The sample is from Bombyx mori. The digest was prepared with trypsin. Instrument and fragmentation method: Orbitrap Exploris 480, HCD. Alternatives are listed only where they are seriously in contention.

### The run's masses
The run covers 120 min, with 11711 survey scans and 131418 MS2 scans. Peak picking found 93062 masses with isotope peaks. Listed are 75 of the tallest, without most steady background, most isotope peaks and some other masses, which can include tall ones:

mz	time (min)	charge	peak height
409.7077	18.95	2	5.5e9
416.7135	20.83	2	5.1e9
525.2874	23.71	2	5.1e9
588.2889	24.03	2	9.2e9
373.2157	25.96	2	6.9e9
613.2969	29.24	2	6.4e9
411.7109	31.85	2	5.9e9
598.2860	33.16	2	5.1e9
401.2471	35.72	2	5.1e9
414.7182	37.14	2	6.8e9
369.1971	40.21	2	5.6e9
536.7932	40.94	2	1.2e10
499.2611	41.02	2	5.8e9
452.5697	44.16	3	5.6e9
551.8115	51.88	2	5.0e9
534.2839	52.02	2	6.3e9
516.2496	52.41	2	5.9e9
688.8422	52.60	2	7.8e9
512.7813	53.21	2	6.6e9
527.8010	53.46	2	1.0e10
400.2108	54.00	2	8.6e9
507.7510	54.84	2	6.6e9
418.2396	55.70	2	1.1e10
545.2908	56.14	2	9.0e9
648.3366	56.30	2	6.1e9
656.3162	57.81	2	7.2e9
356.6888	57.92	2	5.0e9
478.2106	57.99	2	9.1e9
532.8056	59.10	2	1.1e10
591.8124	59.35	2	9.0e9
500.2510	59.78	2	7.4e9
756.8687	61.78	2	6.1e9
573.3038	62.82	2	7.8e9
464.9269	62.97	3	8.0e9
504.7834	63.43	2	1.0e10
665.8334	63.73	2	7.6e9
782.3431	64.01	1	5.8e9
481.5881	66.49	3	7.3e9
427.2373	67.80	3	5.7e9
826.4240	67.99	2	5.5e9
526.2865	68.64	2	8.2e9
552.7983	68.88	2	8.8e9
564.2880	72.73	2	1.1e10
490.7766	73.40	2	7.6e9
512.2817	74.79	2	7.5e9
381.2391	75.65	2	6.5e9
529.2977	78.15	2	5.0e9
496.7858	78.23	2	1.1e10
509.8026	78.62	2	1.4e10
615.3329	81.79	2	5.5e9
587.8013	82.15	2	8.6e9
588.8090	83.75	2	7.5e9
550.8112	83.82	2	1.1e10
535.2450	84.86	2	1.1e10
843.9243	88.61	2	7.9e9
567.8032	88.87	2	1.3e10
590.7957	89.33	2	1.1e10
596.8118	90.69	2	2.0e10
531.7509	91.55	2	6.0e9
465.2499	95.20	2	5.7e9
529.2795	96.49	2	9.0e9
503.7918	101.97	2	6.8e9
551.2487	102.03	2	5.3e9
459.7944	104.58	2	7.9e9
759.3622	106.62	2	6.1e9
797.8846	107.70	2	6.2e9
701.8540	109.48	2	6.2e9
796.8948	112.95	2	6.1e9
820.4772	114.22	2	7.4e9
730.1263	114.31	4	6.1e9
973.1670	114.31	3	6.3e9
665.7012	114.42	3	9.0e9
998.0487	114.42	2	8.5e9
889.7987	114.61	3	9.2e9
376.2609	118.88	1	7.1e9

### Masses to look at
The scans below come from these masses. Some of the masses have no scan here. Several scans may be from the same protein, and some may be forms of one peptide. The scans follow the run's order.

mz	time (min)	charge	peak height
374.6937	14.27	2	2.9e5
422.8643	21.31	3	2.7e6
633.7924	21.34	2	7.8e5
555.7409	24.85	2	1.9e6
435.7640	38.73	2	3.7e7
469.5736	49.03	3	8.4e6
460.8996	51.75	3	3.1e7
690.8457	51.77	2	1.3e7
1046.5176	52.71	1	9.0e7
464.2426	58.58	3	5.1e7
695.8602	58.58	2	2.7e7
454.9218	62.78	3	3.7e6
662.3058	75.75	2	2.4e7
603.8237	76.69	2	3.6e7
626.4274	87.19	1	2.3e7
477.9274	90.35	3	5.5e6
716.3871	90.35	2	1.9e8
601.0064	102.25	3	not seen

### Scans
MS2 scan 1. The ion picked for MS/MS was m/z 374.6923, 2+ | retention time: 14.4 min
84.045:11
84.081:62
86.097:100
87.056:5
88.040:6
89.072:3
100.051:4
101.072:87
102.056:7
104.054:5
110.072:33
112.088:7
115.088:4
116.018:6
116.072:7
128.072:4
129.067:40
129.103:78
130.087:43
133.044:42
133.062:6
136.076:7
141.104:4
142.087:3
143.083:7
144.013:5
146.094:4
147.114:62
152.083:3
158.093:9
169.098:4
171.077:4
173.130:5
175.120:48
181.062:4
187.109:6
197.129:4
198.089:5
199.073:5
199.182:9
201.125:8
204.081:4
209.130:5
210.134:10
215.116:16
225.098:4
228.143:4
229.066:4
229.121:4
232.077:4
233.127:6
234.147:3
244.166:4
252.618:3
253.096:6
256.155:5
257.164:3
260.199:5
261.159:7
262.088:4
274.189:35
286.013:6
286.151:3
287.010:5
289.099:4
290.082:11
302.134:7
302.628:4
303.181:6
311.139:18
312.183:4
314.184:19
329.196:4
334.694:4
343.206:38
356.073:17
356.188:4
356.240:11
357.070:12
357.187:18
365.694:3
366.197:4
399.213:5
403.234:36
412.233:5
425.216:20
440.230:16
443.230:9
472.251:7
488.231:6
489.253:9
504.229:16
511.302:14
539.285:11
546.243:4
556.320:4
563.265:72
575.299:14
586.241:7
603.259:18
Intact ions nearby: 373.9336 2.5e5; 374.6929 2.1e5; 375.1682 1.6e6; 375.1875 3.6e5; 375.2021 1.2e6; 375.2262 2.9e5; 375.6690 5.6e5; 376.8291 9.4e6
Marked peaks: no ion series assigned
Best candidate: none found

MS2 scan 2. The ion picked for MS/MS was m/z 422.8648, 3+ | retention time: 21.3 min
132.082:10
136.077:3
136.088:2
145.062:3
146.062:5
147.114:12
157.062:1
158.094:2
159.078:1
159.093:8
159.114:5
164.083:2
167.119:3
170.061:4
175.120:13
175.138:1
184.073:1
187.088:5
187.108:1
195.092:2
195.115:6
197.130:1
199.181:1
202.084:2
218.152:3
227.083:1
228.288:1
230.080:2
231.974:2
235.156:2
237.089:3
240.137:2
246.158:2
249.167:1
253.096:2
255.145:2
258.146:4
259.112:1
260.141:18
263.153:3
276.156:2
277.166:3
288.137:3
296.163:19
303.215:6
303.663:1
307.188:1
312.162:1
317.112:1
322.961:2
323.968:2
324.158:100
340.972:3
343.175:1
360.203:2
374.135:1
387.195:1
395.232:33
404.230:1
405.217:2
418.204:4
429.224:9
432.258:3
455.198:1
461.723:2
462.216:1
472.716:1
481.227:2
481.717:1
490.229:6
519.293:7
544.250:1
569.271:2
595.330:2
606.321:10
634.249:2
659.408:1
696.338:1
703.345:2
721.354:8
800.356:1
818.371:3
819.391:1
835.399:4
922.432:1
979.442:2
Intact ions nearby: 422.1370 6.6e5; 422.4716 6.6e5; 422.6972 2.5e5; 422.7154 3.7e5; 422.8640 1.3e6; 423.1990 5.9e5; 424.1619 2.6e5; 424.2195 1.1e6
Marked peaks:
* 158.094 = y1-NH3
* 159.093 = Imm-W
* 175.120 = y1
* 260.141 = a2
* 288.137 = b2
* 303.215 = y2
* 303.663 = y5++
* 317.112 = int SND
* 374.135 = int GSND
* 418.204 = y7++
* 432.258 = y3
* 461.723 = y8++
* 481.227 = y9-H2O++
* 481.717 = y9-NH3++
* 490.229 = y9++
* 519.293 = y4
* 606.321 = y5
* 703.345 = y6-H2O
* 721.354 = y6
* 818.371 = y7-NH3
* 835.399 = y7
* 922.432 = y8
* 979.442 = y9
Best candidate: TWGSNDSSEKR
Certainty: 99%
Source protein: Uncharacterized protein (101737755, A0A8R2R4A9)

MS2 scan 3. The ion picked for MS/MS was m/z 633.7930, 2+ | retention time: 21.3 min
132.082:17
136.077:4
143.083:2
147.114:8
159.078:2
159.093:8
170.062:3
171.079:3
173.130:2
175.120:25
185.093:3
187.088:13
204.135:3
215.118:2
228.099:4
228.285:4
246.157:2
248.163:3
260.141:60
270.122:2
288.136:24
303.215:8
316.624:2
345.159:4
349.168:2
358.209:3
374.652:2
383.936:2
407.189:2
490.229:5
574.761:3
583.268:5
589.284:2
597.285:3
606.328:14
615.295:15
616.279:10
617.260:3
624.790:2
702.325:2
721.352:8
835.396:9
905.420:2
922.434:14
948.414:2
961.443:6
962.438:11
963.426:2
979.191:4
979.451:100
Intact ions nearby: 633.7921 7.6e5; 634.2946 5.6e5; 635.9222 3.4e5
The same neutral mass as scan 2, at another charge and at about the same time. The peaks in common include scan 2's y1, y2, y5, y6, y7, y8, y9 and y9++.
Marked peaks:
* 159.093 = Imm-W
* 175.120 = y1
* 260.141 = a2
* 270.122 = b2-H2O
* 288.136 = b2
* 303.215 = y2
* 345.159 = b3
* 490.229 = y9++
* 574.761 = y10-NH3++
* 583.268 = y10++
* 606.328 = y5
* 624.790 = p-H2O++
* 721.352 = y6
* 835.396 = y7
* 922.434 = y8
* 961.443 = y9-H2O
* 979.451 = y9
Best candidate: TWGSNDSSEKR
Certainty: 99%
Source protein: Uncharacterized protein (101737755, A0A8R2R4A9)

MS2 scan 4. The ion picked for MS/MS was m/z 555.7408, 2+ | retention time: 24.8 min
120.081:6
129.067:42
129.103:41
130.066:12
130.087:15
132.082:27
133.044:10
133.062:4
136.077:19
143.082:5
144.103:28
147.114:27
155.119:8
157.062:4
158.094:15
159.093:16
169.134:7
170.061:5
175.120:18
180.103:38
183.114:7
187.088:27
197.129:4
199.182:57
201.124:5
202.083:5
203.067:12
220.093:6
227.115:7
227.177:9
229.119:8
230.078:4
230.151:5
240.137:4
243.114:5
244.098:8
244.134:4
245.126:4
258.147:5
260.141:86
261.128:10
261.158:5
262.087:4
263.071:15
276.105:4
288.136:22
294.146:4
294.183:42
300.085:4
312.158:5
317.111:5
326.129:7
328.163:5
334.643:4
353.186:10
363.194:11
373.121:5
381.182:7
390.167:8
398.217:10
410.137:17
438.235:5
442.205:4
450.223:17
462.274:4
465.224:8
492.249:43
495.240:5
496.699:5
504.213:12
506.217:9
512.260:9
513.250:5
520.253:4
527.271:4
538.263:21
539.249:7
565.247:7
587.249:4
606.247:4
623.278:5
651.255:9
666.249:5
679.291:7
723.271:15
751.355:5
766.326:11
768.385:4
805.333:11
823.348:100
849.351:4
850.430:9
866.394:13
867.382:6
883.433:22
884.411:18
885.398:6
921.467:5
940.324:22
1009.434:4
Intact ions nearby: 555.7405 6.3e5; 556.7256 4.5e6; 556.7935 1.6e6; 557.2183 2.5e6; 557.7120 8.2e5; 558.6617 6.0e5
Relative to scan 3, the neutral mass is about 156.10 Da lighter. Recurring here: that scan's b2. Shifted by that mass: scan 3's y2 to 147.114 (y1 here), y5 to 450.223 (y4 here), y6 to 565.247 (y5 here), y7 to 679.291 (y6 here), y8 to 766.326 (y7 here).
Marked peaks:
* 129.103 = y1-H2O
* 130.087 = y1-NH3
* 147.114 = y1
* 159.093 = Imm-W
* 258.147 = y2-H2O
* 260.141 = a2
* 288.136 = b2
* 317.111 = int SND
* 363.194 = y3
* 450.223 = y4
* 565.247 = y5
* 679.291 = y6
* 766.326 = y7
* 805.333 = y8-H2O
* 823.348 = y8
* 1009.434 = y9
Best candidate: TWGSNDSSEK
Certainty: 99%
Source protein: Uncharacterized protein (101737755, A0A8R2R4A9)

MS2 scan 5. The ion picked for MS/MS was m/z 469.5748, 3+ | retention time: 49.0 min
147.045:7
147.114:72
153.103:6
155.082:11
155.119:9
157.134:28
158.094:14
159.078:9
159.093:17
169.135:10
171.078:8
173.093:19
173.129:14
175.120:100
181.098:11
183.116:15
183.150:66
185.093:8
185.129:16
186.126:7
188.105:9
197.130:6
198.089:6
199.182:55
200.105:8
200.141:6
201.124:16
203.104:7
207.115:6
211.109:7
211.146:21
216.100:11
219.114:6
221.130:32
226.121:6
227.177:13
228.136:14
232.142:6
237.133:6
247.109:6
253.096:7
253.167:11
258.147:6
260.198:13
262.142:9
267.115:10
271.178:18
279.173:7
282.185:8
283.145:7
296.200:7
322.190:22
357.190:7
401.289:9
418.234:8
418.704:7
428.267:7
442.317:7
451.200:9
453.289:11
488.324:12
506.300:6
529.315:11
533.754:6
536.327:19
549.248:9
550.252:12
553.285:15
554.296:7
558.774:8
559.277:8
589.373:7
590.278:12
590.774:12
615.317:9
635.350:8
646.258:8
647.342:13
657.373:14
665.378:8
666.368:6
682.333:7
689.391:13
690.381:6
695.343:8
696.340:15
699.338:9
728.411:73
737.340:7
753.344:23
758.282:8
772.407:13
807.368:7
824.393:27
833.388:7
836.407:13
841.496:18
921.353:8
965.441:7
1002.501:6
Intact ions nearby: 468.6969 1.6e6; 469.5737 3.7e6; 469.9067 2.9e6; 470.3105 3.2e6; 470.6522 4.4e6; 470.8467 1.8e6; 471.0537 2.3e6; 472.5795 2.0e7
Marked peaks:
* 147.114 = y1
* 199.182 = a2
* 227.177 = b2
* 260.198 = y2
* 418.704 = y6++
* 506.300 = y4-CH4SO
* 533.754 = y8++
* 554.296 = b5-NH3
* 558.774 = y9-CH4SO++
* 559.277 = y9-CH4SO++ 13C
* 590.774 = y9++
* 699.338 = y5
* 772.407 = y6-CH4SO
* 836.407 = y6
* 965.441 = y7
* 1002.501 = y8-CH4SO
Best candidate: ILNTEHEM(+15.99)YLK
Certainty: 99%
Source protein: Uncharacterized protein (101737755, A0A8R2R4A9)

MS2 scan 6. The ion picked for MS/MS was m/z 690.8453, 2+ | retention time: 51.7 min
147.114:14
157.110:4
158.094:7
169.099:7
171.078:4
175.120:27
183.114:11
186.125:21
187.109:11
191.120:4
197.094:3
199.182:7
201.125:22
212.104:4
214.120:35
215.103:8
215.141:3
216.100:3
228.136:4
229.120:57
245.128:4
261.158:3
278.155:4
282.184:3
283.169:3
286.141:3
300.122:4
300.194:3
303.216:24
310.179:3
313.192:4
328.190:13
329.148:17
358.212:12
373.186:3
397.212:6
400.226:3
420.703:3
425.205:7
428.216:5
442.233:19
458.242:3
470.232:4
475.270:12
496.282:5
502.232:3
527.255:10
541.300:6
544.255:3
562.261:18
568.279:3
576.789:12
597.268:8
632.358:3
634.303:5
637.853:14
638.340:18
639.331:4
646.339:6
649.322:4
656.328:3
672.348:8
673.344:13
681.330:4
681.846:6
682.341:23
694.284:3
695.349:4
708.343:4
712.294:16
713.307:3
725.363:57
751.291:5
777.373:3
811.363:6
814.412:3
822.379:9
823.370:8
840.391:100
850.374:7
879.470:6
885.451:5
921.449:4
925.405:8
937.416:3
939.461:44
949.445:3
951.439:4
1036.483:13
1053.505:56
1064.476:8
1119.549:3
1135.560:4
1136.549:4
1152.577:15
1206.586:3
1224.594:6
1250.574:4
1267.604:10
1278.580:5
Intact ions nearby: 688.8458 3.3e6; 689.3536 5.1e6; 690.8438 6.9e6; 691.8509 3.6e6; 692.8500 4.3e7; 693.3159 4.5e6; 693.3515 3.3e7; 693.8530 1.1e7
Marked peaks:
* 147.114 = y1
* 186.125 = int VN-CO
* 187.109 = int DV-CO
* 201.125 = a2
* 214.120 = int VN
* 215.103 = int DV
* 229.120 = b2
* 300.194 = a3
* 303.216 = y2
* 310.179 = b3-H2O
* 313.192 = int VNV
* 328.190 = b3
* 329.148 = int DVN
* 420.703 = y7++
* 425.205 = b4-NH3
* 428.216 = int DVNV
* 442.233 = b4
* 458.242 = y4-NH3
* 470.232 = y8++
* 475.270 = y4
* 527.255 = y9++
* 541.300 = b5
* 568.279 = y10-NH3++
* 576.789 = y10++
* 634.303 = y11++
* 656.328 = b6
* 681.846 = p-H2O++
* 708.343 = y6-NH3
* 725.363 = y6
* 822.379 = y7-H2O
* 823.370 = y7-NH3
* 840.391 = y7
* 921.449 = y8-H2O
* 939.461 = y8
* 1036.483 = y9-NH3
* 1053.505 = y9
* 1152.577 = y10
* 1250.574 = y11-NH3
* 1267.604 = y11
Best candidate: LDVNVDSYGDRK
Certainty: 99%
Source protein: Uncharacterized protein (101737755, A0A8R2R4A9)

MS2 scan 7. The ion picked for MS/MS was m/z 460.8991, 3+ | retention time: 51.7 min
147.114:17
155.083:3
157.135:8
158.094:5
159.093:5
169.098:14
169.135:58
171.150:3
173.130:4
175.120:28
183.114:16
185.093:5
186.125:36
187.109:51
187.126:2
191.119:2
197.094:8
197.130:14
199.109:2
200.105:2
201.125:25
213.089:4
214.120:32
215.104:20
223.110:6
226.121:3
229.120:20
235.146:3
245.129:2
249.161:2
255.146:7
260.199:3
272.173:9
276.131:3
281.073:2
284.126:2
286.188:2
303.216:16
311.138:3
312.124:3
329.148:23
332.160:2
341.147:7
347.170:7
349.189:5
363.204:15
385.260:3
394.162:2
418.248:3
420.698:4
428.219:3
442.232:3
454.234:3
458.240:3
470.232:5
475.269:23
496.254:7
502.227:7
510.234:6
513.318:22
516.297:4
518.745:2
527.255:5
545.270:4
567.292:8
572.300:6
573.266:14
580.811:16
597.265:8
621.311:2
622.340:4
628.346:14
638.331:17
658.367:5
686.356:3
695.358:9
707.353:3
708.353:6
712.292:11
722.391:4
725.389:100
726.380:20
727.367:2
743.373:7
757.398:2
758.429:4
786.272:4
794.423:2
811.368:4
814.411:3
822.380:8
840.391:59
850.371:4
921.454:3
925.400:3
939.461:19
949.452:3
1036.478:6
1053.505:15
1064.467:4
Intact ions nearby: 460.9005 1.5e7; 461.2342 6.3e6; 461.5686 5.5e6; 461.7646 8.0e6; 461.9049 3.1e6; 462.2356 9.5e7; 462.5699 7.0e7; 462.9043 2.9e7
Same neutral mass as scan 6, in a different charge state and at about the same time. Shared peaks include that scan's y2, y4, y7, y7++, y8, y8++, y9 and y9++.
Marked peaks:
* 147.114 = y1
* 201.125 = a2
* 229.120 = b2
* 286.188 = y2-NH3
* 303.216 = y2
* 329.148 = int DVN
* 418.248 = y3
* 420.698 = y7++
* 428.219 = int DVNV
* 442.232 = b4
* 458.240 = y4-NH3
* 470.232 = y8++
* 475.269 = y4
* 518.745 = y9-NH3++
* 527.255 = y9++
* 638.331 = y5
* 707.353 = y6-H2O
* 822.380 = y7-H2O
* 840.391 = y7
* 921.454 = y8-H2O
* 939.461 = y8
* 1036.478 = y9-NH3
* 1053.505 = y9
Best candidate: LDVNVDSYGDRK
Certainty: 99%
Source protein: Uncharacterized protein (101737755, A0A8R2R4A9)

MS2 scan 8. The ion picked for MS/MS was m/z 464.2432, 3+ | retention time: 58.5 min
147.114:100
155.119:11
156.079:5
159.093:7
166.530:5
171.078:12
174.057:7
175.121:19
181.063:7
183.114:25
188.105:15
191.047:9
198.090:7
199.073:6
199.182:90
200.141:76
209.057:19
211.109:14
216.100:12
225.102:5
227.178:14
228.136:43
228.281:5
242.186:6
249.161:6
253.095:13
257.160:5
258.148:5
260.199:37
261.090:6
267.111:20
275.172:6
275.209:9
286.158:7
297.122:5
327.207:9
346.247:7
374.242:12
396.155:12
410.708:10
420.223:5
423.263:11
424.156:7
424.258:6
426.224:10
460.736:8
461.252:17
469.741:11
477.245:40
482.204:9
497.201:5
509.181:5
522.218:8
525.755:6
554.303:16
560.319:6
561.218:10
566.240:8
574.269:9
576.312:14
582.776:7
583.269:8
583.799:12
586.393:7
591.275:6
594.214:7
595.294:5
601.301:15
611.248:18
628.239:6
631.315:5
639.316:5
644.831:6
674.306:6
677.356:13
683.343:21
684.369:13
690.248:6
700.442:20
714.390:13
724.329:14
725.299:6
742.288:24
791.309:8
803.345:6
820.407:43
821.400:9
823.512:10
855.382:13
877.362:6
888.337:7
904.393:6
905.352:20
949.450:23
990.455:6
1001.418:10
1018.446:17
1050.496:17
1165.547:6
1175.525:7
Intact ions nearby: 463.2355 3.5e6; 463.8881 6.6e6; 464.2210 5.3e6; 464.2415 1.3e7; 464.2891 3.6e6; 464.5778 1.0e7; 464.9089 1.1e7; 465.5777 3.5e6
Against scan 5, the neutral mass is about 15.99 Da lighter. Recurring here: that scan's b2, y1 and y2. Moved by the same mass, divided by the ion's charge: scan 5's y5 to 683.343, y6 to 820.407, y6++ to 410.708, y7 to 949.450, y8++ to 525.755.
Marked peaks:
* 147.114 = y1
* 199.182 = a2
* 227.178 = b2
* 242.186 = y2-H2O
* 260.199 = y2
* 396.155 = int EHE
* 410.708 = y6++
* 423.263 = y3
* 424.156 = int EMY
* 424.258 = b4-H2O
* 482.204 = int NTEH
* 497.201 = int TEHE
* 525.755 = y8++
* 554.303 = y4
* 561.218 = int HEMY
* 574.269 = y9-NH3++
* 582.776 = y9++
* 639.316 = y10++
* 683.343 = y5
* 820.407 = y6
* 949.450 = y7
* 1050.496 = y8
Best candidate: ILNTEHEMYLK
Certainty: 99%
Source protein: Uncharacterized protein (101737755, A0A8R2R4A9)

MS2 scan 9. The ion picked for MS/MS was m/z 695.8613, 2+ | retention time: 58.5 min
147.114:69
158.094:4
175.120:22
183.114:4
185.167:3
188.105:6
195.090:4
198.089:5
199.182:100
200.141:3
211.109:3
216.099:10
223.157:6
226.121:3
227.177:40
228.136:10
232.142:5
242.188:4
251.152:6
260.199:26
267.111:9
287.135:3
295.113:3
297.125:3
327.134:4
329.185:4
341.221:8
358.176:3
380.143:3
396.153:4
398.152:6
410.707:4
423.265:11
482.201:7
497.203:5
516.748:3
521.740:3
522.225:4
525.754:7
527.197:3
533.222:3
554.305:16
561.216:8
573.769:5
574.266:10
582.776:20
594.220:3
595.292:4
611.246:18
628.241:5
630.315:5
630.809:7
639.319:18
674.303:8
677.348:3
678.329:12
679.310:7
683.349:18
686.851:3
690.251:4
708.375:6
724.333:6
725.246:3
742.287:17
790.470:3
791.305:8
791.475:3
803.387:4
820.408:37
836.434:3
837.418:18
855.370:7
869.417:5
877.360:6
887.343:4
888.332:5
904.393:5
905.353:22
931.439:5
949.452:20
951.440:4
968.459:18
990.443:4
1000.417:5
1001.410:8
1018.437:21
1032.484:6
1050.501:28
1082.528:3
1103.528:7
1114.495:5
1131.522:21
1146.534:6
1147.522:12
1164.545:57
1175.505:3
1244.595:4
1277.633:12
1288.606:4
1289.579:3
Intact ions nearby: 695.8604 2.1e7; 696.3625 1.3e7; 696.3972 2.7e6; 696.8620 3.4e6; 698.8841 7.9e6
Same neutral mass as scan 8, in a different charge state and at about the same time. The peaks in common include scan 8's y5, y6, y6++, y7, y8, y8++, y9++ and y10++.
Marked peaks:
* 147.114 = y1
* 188.105 = int NT-CO
* 198.089 = int NT-H2O
* 199.182 = a2
* 200.141 = int LN-CO
* 216.099 = int NT
* 227.177 = b2
* 228.136 = int LN
* 242.188 = y2-H2O
* 260.199 = y2
* 267.111 = int EH
* 295.113 = int MY
* 329.185 = int LNT
* 341.221 = b3
* 380.143 = int HEM-H2O
* 396.153 = int EHE
* 398.152 = int HEM
* 410.707 = y6++
* 423.265 = y3
* 482.201 = int NTEH
* 497.203 = int TEHE
* 516.748 = y8-H2O++
* 525.754 = y8++
* 527.197 = int EHEM
* 554.305 = y4
* 561.216 = int HEMY
* 573.769 = y9-H2O++
* 574.266 = y9-NH3++
* 582.776 = y9++
* 630.315 = y10-H2O++
* 630.809 = y10-NH3++
* 639.319 = y10++
* 683.349 = y5
* 686.851 = p-H2O++
* 708.375 = b6
* 803.387 = y6-NH3
* 820.408 = y6
* 837.418 = b7
* 931.439 = y7-H2O
* 949.452 = y7
* 951.440 = b8-NH3
* 968.459 = b8
* 1032.484 = y8-H2O
* 1050.501 = y8
* 1103.528 = a9
* 1114.495 = b9-NH3
* 1131.522 = b9
* 1146.534 = y9-H2O
* 1147.522 = y9-NH3
* 1164.545 = y9
* 1277.633 = y10
Best candidate: ILNTEHEMYLK
Certainty: 99%
Source protein: Uncharacterized protein (101737755, A0A8R2R4A9)

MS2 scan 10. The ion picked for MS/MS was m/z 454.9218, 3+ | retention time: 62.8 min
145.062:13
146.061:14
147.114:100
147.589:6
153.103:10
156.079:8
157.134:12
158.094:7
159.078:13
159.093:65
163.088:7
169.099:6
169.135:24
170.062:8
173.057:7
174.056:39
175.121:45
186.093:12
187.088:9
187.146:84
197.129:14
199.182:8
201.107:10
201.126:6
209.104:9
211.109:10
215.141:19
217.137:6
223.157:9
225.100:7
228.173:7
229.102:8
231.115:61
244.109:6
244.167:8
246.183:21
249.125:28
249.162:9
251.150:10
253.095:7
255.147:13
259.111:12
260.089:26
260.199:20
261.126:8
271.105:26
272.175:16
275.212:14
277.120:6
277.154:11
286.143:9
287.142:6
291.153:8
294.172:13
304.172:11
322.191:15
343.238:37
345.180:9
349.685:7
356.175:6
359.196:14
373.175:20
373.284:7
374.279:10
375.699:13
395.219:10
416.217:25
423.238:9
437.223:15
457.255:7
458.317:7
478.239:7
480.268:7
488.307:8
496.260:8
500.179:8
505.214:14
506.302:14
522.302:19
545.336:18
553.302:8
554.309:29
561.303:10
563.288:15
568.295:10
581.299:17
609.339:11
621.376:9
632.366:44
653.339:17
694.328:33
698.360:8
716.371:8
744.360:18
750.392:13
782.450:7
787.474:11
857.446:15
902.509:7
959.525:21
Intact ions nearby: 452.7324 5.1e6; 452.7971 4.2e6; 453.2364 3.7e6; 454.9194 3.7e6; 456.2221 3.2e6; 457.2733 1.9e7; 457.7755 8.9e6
Marked peaks:
* 147.114 = y1
* 147.589 = b2++
* 159.093 = Imm-W
* 228.173 = y2-H2O
* 246.183 = y2
* 291.153 = b4++
* 294.172 = b2
* 343.238 = y3
* 395.219 = b3
* 506.302 = y4
* 553.302 = a4
* 563.288 = b4-H2O
* 581.299 = b4
* 716.371 = a5
* 744.360 = b5
* 782.450 = y6
* 857.446 = b6
Best candidate: RHTWYLYPVK
Certainty: 90%
Source protein: Uncharacterized protein (101737755, A0A8R2R4A9)

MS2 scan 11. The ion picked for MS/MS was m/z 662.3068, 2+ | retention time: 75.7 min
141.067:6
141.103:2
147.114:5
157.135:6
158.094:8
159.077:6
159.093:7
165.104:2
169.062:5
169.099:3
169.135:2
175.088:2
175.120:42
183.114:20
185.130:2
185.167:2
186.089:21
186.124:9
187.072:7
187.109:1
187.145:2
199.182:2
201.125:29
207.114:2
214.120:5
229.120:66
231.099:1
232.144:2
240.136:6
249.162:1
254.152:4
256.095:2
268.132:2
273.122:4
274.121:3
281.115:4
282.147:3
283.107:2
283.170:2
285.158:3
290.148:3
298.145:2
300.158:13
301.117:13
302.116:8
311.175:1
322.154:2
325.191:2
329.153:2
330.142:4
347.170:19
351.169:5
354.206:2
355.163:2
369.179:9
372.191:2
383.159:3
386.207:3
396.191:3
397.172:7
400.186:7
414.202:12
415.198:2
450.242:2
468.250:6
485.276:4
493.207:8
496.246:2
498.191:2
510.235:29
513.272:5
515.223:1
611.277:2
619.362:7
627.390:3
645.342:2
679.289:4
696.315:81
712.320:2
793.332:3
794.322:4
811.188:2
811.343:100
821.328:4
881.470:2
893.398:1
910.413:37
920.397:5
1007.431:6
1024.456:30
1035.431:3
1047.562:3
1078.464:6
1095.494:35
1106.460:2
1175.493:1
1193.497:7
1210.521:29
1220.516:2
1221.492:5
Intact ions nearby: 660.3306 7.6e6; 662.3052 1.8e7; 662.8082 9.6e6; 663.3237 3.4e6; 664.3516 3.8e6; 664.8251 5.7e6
Marked peaks:
* 158.094 = y1-NH3
* 159.077 = int DA-CO
* 159.093 = Imm-W
* 175.120 = y1
* 186.089 = int AN
* 186.124 = int NV-CO
* 187.072 = int DA
* 201.125 = a2
* 214.120 = int NV
* 229.120 = b2
* 273.122 = y2-NH3
* 274.121 = int DW-CO
* 282.147 = b3-H2O
* 285.158 = int ANV
* 290.148 = y2
* 300.158 = b3
* 301.117 = int DAN
* 302.116 = int DW
* 330.142 = y3-NH3
* 347.170 = y3
* 386.207 = a4
* 396.191 = b4-H2O
* 397.172 = b4-NH3
* 400.186 = int DANV
* 414.202 = b4
* 485.276 = a5
* 493.207 = y4-NH3
* 496.246 = b5-NH3
* 510.235 = y4
* 513.272 = b5
* 611.277 = b6-NH3
* 679.289 = y5-NH3
* 696.315 = y5
* 793.332 = y6-H2O
* 794.322 = y6-NH3
* 811.343 = y6
* 910.413 = y7
* 1007.431 = y8-NH3
* 1024.456 = y8
* 1078.464 = y9-NH3
* 1095.494 = y9
* 1193.497 = y10-NH3
* 1210.521 = y10
Best candidate: LDANVDWYGDR
Certainty: 99%
Source protein: Uncharacterized protein (101737755, A0A8R2R4A9)

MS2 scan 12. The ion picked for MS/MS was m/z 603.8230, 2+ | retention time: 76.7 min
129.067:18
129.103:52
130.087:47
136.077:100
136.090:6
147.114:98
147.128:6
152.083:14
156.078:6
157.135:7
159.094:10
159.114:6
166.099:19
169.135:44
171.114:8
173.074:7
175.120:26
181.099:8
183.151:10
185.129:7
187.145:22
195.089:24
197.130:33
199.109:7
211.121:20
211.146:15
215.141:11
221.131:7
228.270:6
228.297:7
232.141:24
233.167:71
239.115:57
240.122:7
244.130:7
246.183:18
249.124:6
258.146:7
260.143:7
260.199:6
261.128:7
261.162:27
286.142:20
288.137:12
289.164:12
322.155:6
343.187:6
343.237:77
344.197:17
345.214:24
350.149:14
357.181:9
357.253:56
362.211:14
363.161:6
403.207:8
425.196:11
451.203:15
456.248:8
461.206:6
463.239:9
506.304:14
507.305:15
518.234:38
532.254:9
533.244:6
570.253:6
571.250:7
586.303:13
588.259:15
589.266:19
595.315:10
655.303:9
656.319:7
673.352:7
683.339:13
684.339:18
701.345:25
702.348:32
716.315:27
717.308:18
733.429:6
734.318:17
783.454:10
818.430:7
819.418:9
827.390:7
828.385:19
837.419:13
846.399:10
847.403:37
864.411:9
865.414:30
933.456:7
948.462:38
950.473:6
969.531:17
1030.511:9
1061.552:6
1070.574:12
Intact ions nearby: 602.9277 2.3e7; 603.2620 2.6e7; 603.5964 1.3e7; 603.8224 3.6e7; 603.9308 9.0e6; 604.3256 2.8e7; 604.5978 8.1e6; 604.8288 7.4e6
Against scan 10, the neutral mass is about 156.11 Da lighter. The peaks in common include that scan's y1, y2, y3 and y4. Moved by the same mass: scan 10's b4 to 425.196 (b3 here), b5 to 588.259 (b4 here), b6 to 701.345 (b5 here).
Marked peaks:
* 129.103 = y1-H2O
* 130.087 = y1-NH3
* 136.077 = Imm-Y
* 147.114 = y1
* 159.094 = Imm-W
* 211.121 = a2
* 239.115 = b2
* 246.183 = y2
* 343.237 = y3
* 425.196 = b3
* 451.203 = int TWY
* 463.239 = int WYL
* 506.304 = y4
* 570.253 = b4-H2O
* 588.259 = b4
* 595.315 = p-NH3++
* 673.352 = a5
* 683.339 = b5-H2O
* 701.345 = b5
* 846.399 = b6-H2O
* 864.411 = b6
Best candidate: HTWYLYPVK
Certainty: 99%
Source protein: Uncharacterized protein (101737755, A0A8R2R4A9)

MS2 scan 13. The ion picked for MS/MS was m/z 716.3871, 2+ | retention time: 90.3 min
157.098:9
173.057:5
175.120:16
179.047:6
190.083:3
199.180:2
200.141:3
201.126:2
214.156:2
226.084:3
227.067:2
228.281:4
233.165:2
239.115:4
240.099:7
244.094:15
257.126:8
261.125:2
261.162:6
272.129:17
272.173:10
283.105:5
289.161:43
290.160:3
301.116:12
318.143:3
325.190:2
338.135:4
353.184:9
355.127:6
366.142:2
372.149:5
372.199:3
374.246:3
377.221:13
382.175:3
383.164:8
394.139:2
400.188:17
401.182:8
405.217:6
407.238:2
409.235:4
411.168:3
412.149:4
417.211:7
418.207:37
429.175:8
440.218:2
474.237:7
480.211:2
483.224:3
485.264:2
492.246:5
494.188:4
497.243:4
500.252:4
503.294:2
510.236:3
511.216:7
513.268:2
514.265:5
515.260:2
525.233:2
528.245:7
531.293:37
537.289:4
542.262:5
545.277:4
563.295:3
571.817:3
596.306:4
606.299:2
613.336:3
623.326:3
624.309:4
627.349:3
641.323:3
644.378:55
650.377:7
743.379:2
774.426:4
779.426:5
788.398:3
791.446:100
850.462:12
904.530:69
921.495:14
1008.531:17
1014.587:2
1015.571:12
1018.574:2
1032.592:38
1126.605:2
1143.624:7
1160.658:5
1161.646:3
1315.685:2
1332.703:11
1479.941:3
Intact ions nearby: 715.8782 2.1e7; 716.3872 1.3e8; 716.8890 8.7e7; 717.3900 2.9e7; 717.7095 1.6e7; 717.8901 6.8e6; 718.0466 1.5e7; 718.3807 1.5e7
Marked peaks:
* 157.098 = b2
* 173.057 = int GD
* 175.120 = y1
* 233.165 = int LF-CO
* 244.094 = int DQ
* 257.126 = int QQ
* 261.162 = int LF
* 272.129 = b3
* 289.161 = y2
* 301.116 = int GDQ
* 374.246 = int LFL
* 382.175 = b4-H2O
* 383.164 = b4-NH3
* 400.188 = b4
* 401.182 = y3-NH3
* 418.207 = y3
* 429.175 = int GDQQ
* 500.252 = a5
* 503.294 = int FLIE
* 510.236 = b5-H2O
* 511.216 = b5-NH3
* 514.265 = y4-NH3
* 528.245 = b5
* 531.293 = y4
* 571.817 = y9-H2O++
* 613.336 = a6
* 623.326 = b6-H2O
* 624.309 = b6-NH3
* 627.349 = y5-NH3
* 641.323 = b6
* 644.378 = y5
* 774.426 = y6-NH3
* 788.398 = b7
* 791.446 = y6
* 904.530 = y7
* 1014.587 = y8-H2O
* 1015.571 = y8-NH3
* 1032.592 = y8
* 1143.624 = b10
* 1160.658 = y9
* 1315.685 = y11-NH3
* 1332.703 = y11
Best candidate: VGDQQLFLIENR
Certainty: 99%
Source protein: Uncharacterized protein (101737755, A0A8R2R4A9)

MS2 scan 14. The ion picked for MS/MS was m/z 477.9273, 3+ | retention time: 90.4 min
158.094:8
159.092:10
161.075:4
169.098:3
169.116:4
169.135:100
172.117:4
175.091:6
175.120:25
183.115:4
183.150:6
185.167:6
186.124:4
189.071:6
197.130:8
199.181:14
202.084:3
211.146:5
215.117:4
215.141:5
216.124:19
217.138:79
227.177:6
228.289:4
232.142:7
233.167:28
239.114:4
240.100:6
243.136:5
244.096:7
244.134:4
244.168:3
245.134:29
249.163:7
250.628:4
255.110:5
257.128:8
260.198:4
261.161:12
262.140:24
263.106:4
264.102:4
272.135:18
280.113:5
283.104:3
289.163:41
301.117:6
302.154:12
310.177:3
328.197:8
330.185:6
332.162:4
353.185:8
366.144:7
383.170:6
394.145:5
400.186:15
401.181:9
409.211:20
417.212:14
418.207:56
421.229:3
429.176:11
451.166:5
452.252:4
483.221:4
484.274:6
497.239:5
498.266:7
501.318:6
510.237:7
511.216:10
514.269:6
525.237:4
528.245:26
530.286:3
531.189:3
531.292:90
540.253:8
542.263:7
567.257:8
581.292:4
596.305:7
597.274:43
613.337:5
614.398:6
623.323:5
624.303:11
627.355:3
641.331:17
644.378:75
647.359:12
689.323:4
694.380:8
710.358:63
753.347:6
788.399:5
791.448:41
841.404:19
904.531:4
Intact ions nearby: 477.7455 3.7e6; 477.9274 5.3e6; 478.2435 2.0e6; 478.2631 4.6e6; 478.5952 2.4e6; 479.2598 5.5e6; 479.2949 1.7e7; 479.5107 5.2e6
Same neutral mass as scan 13, at another charge and at about the same time. Recurring here: scan 13's b7, y1, y2, y3, y4, y5, y6 and y7.
Marked peaks:
* 158.094 = y1-NH3
* 175.120 = y1
* 244.134 = a3
* 272.135 = y2-NH3
* 289.163 = y2
* 301.117 = int GDQ
* 400.186 = b4
* 401.181 = y3-NH3
* 418.207 = y3
* 429.176 = int GDQQ
* 510.237 = b5-H2O
* 511.216 = b5-NH3
* 514.269 = y4-NH3
* 528.245 = b5
* 531.292 = y4
* 613.337 = a6
* 623.323 = b6-H2O
* 624.303 = b6-NH3
* 627.355 = y5-NH3
* 641.331 = b6
* 644.378 = y5
* 788.399 = b7
* 791.448 = y6
* 904.531 = y7
Best candidate: VGDQQLFLIENR
Certainty: 99%
Source protein: Uncharacterized protein (101737755, A0A8R2R4A9)
Apparently also in the isolation window: LMIGMFDK (2+, m/z 477.75): b2 245.134, y2 262.140, y3 409.211, y4 540.253, y5 597.274, y6 710.358, y7 841.404

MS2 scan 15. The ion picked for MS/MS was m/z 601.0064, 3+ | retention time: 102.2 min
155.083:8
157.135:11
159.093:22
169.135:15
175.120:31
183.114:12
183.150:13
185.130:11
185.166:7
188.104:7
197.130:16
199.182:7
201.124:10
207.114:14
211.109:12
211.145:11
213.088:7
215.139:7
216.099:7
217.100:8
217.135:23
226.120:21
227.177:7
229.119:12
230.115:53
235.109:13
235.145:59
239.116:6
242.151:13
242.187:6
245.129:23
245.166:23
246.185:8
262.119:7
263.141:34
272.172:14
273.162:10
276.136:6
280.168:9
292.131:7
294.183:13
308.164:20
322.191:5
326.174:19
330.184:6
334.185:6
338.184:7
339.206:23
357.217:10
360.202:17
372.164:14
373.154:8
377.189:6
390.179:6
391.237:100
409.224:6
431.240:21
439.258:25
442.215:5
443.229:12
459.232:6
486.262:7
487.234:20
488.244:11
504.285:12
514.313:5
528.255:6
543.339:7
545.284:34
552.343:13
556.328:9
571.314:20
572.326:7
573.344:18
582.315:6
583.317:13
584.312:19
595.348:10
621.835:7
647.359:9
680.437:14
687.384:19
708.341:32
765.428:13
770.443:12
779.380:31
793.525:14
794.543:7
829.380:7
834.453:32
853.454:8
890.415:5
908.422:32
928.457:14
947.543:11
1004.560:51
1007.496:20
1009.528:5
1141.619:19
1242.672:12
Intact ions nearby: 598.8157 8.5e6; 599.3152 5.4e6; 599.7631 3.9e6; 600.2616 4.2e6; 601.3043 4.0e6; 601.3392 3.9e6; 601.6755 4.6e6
Marked peaks:
* 175.120 = y1
* 211.145 = b4-NH3++
* 242.187 = b2
* 360.202 = y3
* 431.240 = y4
* 528.255 = y5-NH3
* 545.284 = y5
* 680.437 = b6
* 708.341 = y6
* 779.380 = y7
* 793.525 = b7
* 890.415 = y8-H2O
* 908.422 = y8
* 1007.496 = y9
Best candidate: IKPVELIVEAYNAGQR selected as M+1
Certainty: 90%
Source protein: Pyridoxal phosphate homeostasis protein (693086, Q2F662)

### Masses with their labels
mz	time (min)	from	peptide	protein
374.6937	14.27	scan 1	unlabelled	-
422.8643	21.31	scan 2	TWGSNDSSEKR	Uncharacterized protein (A0A8R2R4A9)
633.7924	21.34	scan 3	TWGSNDSSEKR	Uncharacterized protein (A0A8R2R4A9)
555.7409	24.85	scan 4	TWGSNDSSEK	Uncharacterized protein (A0A8R2R4A9)
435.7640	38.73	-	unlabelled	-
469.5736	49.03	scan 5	ILNTEHEM(+15.99)YLK	Uncharacterized protein (A0A8R2R4A9)
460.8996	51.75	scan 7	LDVNVDSYGDRK	Uncharacterized protein (A0A8R2R4A9)
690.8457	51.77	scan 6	LDVNVDSYGDRK	Uncharacterized protein (A0A8R2R4A9)
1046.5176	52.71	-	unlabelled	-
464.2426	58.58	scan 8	ILNTEHEMYLK	Uncharacterized protein (A0A8R2R4A9)
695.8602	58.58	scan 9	ILNTEHEMYLK	Uncharacterized protein (A0A8R2R4A9)
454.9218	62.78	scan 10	RHTWYLYPVK	Uncharacterized protein (A0A8R2R4A9)
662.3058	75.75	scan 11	LDANVDWYGDR	Uncharacterized protein (A0A8R2R4A9)
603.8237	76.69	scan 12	HTWYLYPVK	Uncharacterized protein (A0A8R2R4A9)
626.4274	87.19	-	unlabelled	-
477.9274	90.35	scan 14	VGDQQLFLIENR	Uncharacterized protein (A0A8R2R4A9)
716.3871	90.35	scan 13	VGDQQLFLIENR	Uncharacterized protein (A0A8R2R4A9)
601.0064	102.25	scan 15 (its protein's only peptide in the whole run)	IKPVELIVEAYNAGQR selected as M+1	Pyridoxal phosphate homeostasis protein (Q2F662) (rests on one peptide)

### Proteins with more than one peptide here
- Scans 2, 3, 4, 5, 6, 7, 8, 9, 10, 11, 12, 13 and 14: 8 peptides of Uncharacterized protein (101737755, A0A8R2R4A9). These scans cover residues 340-394 and 402-412 of its 436 residues.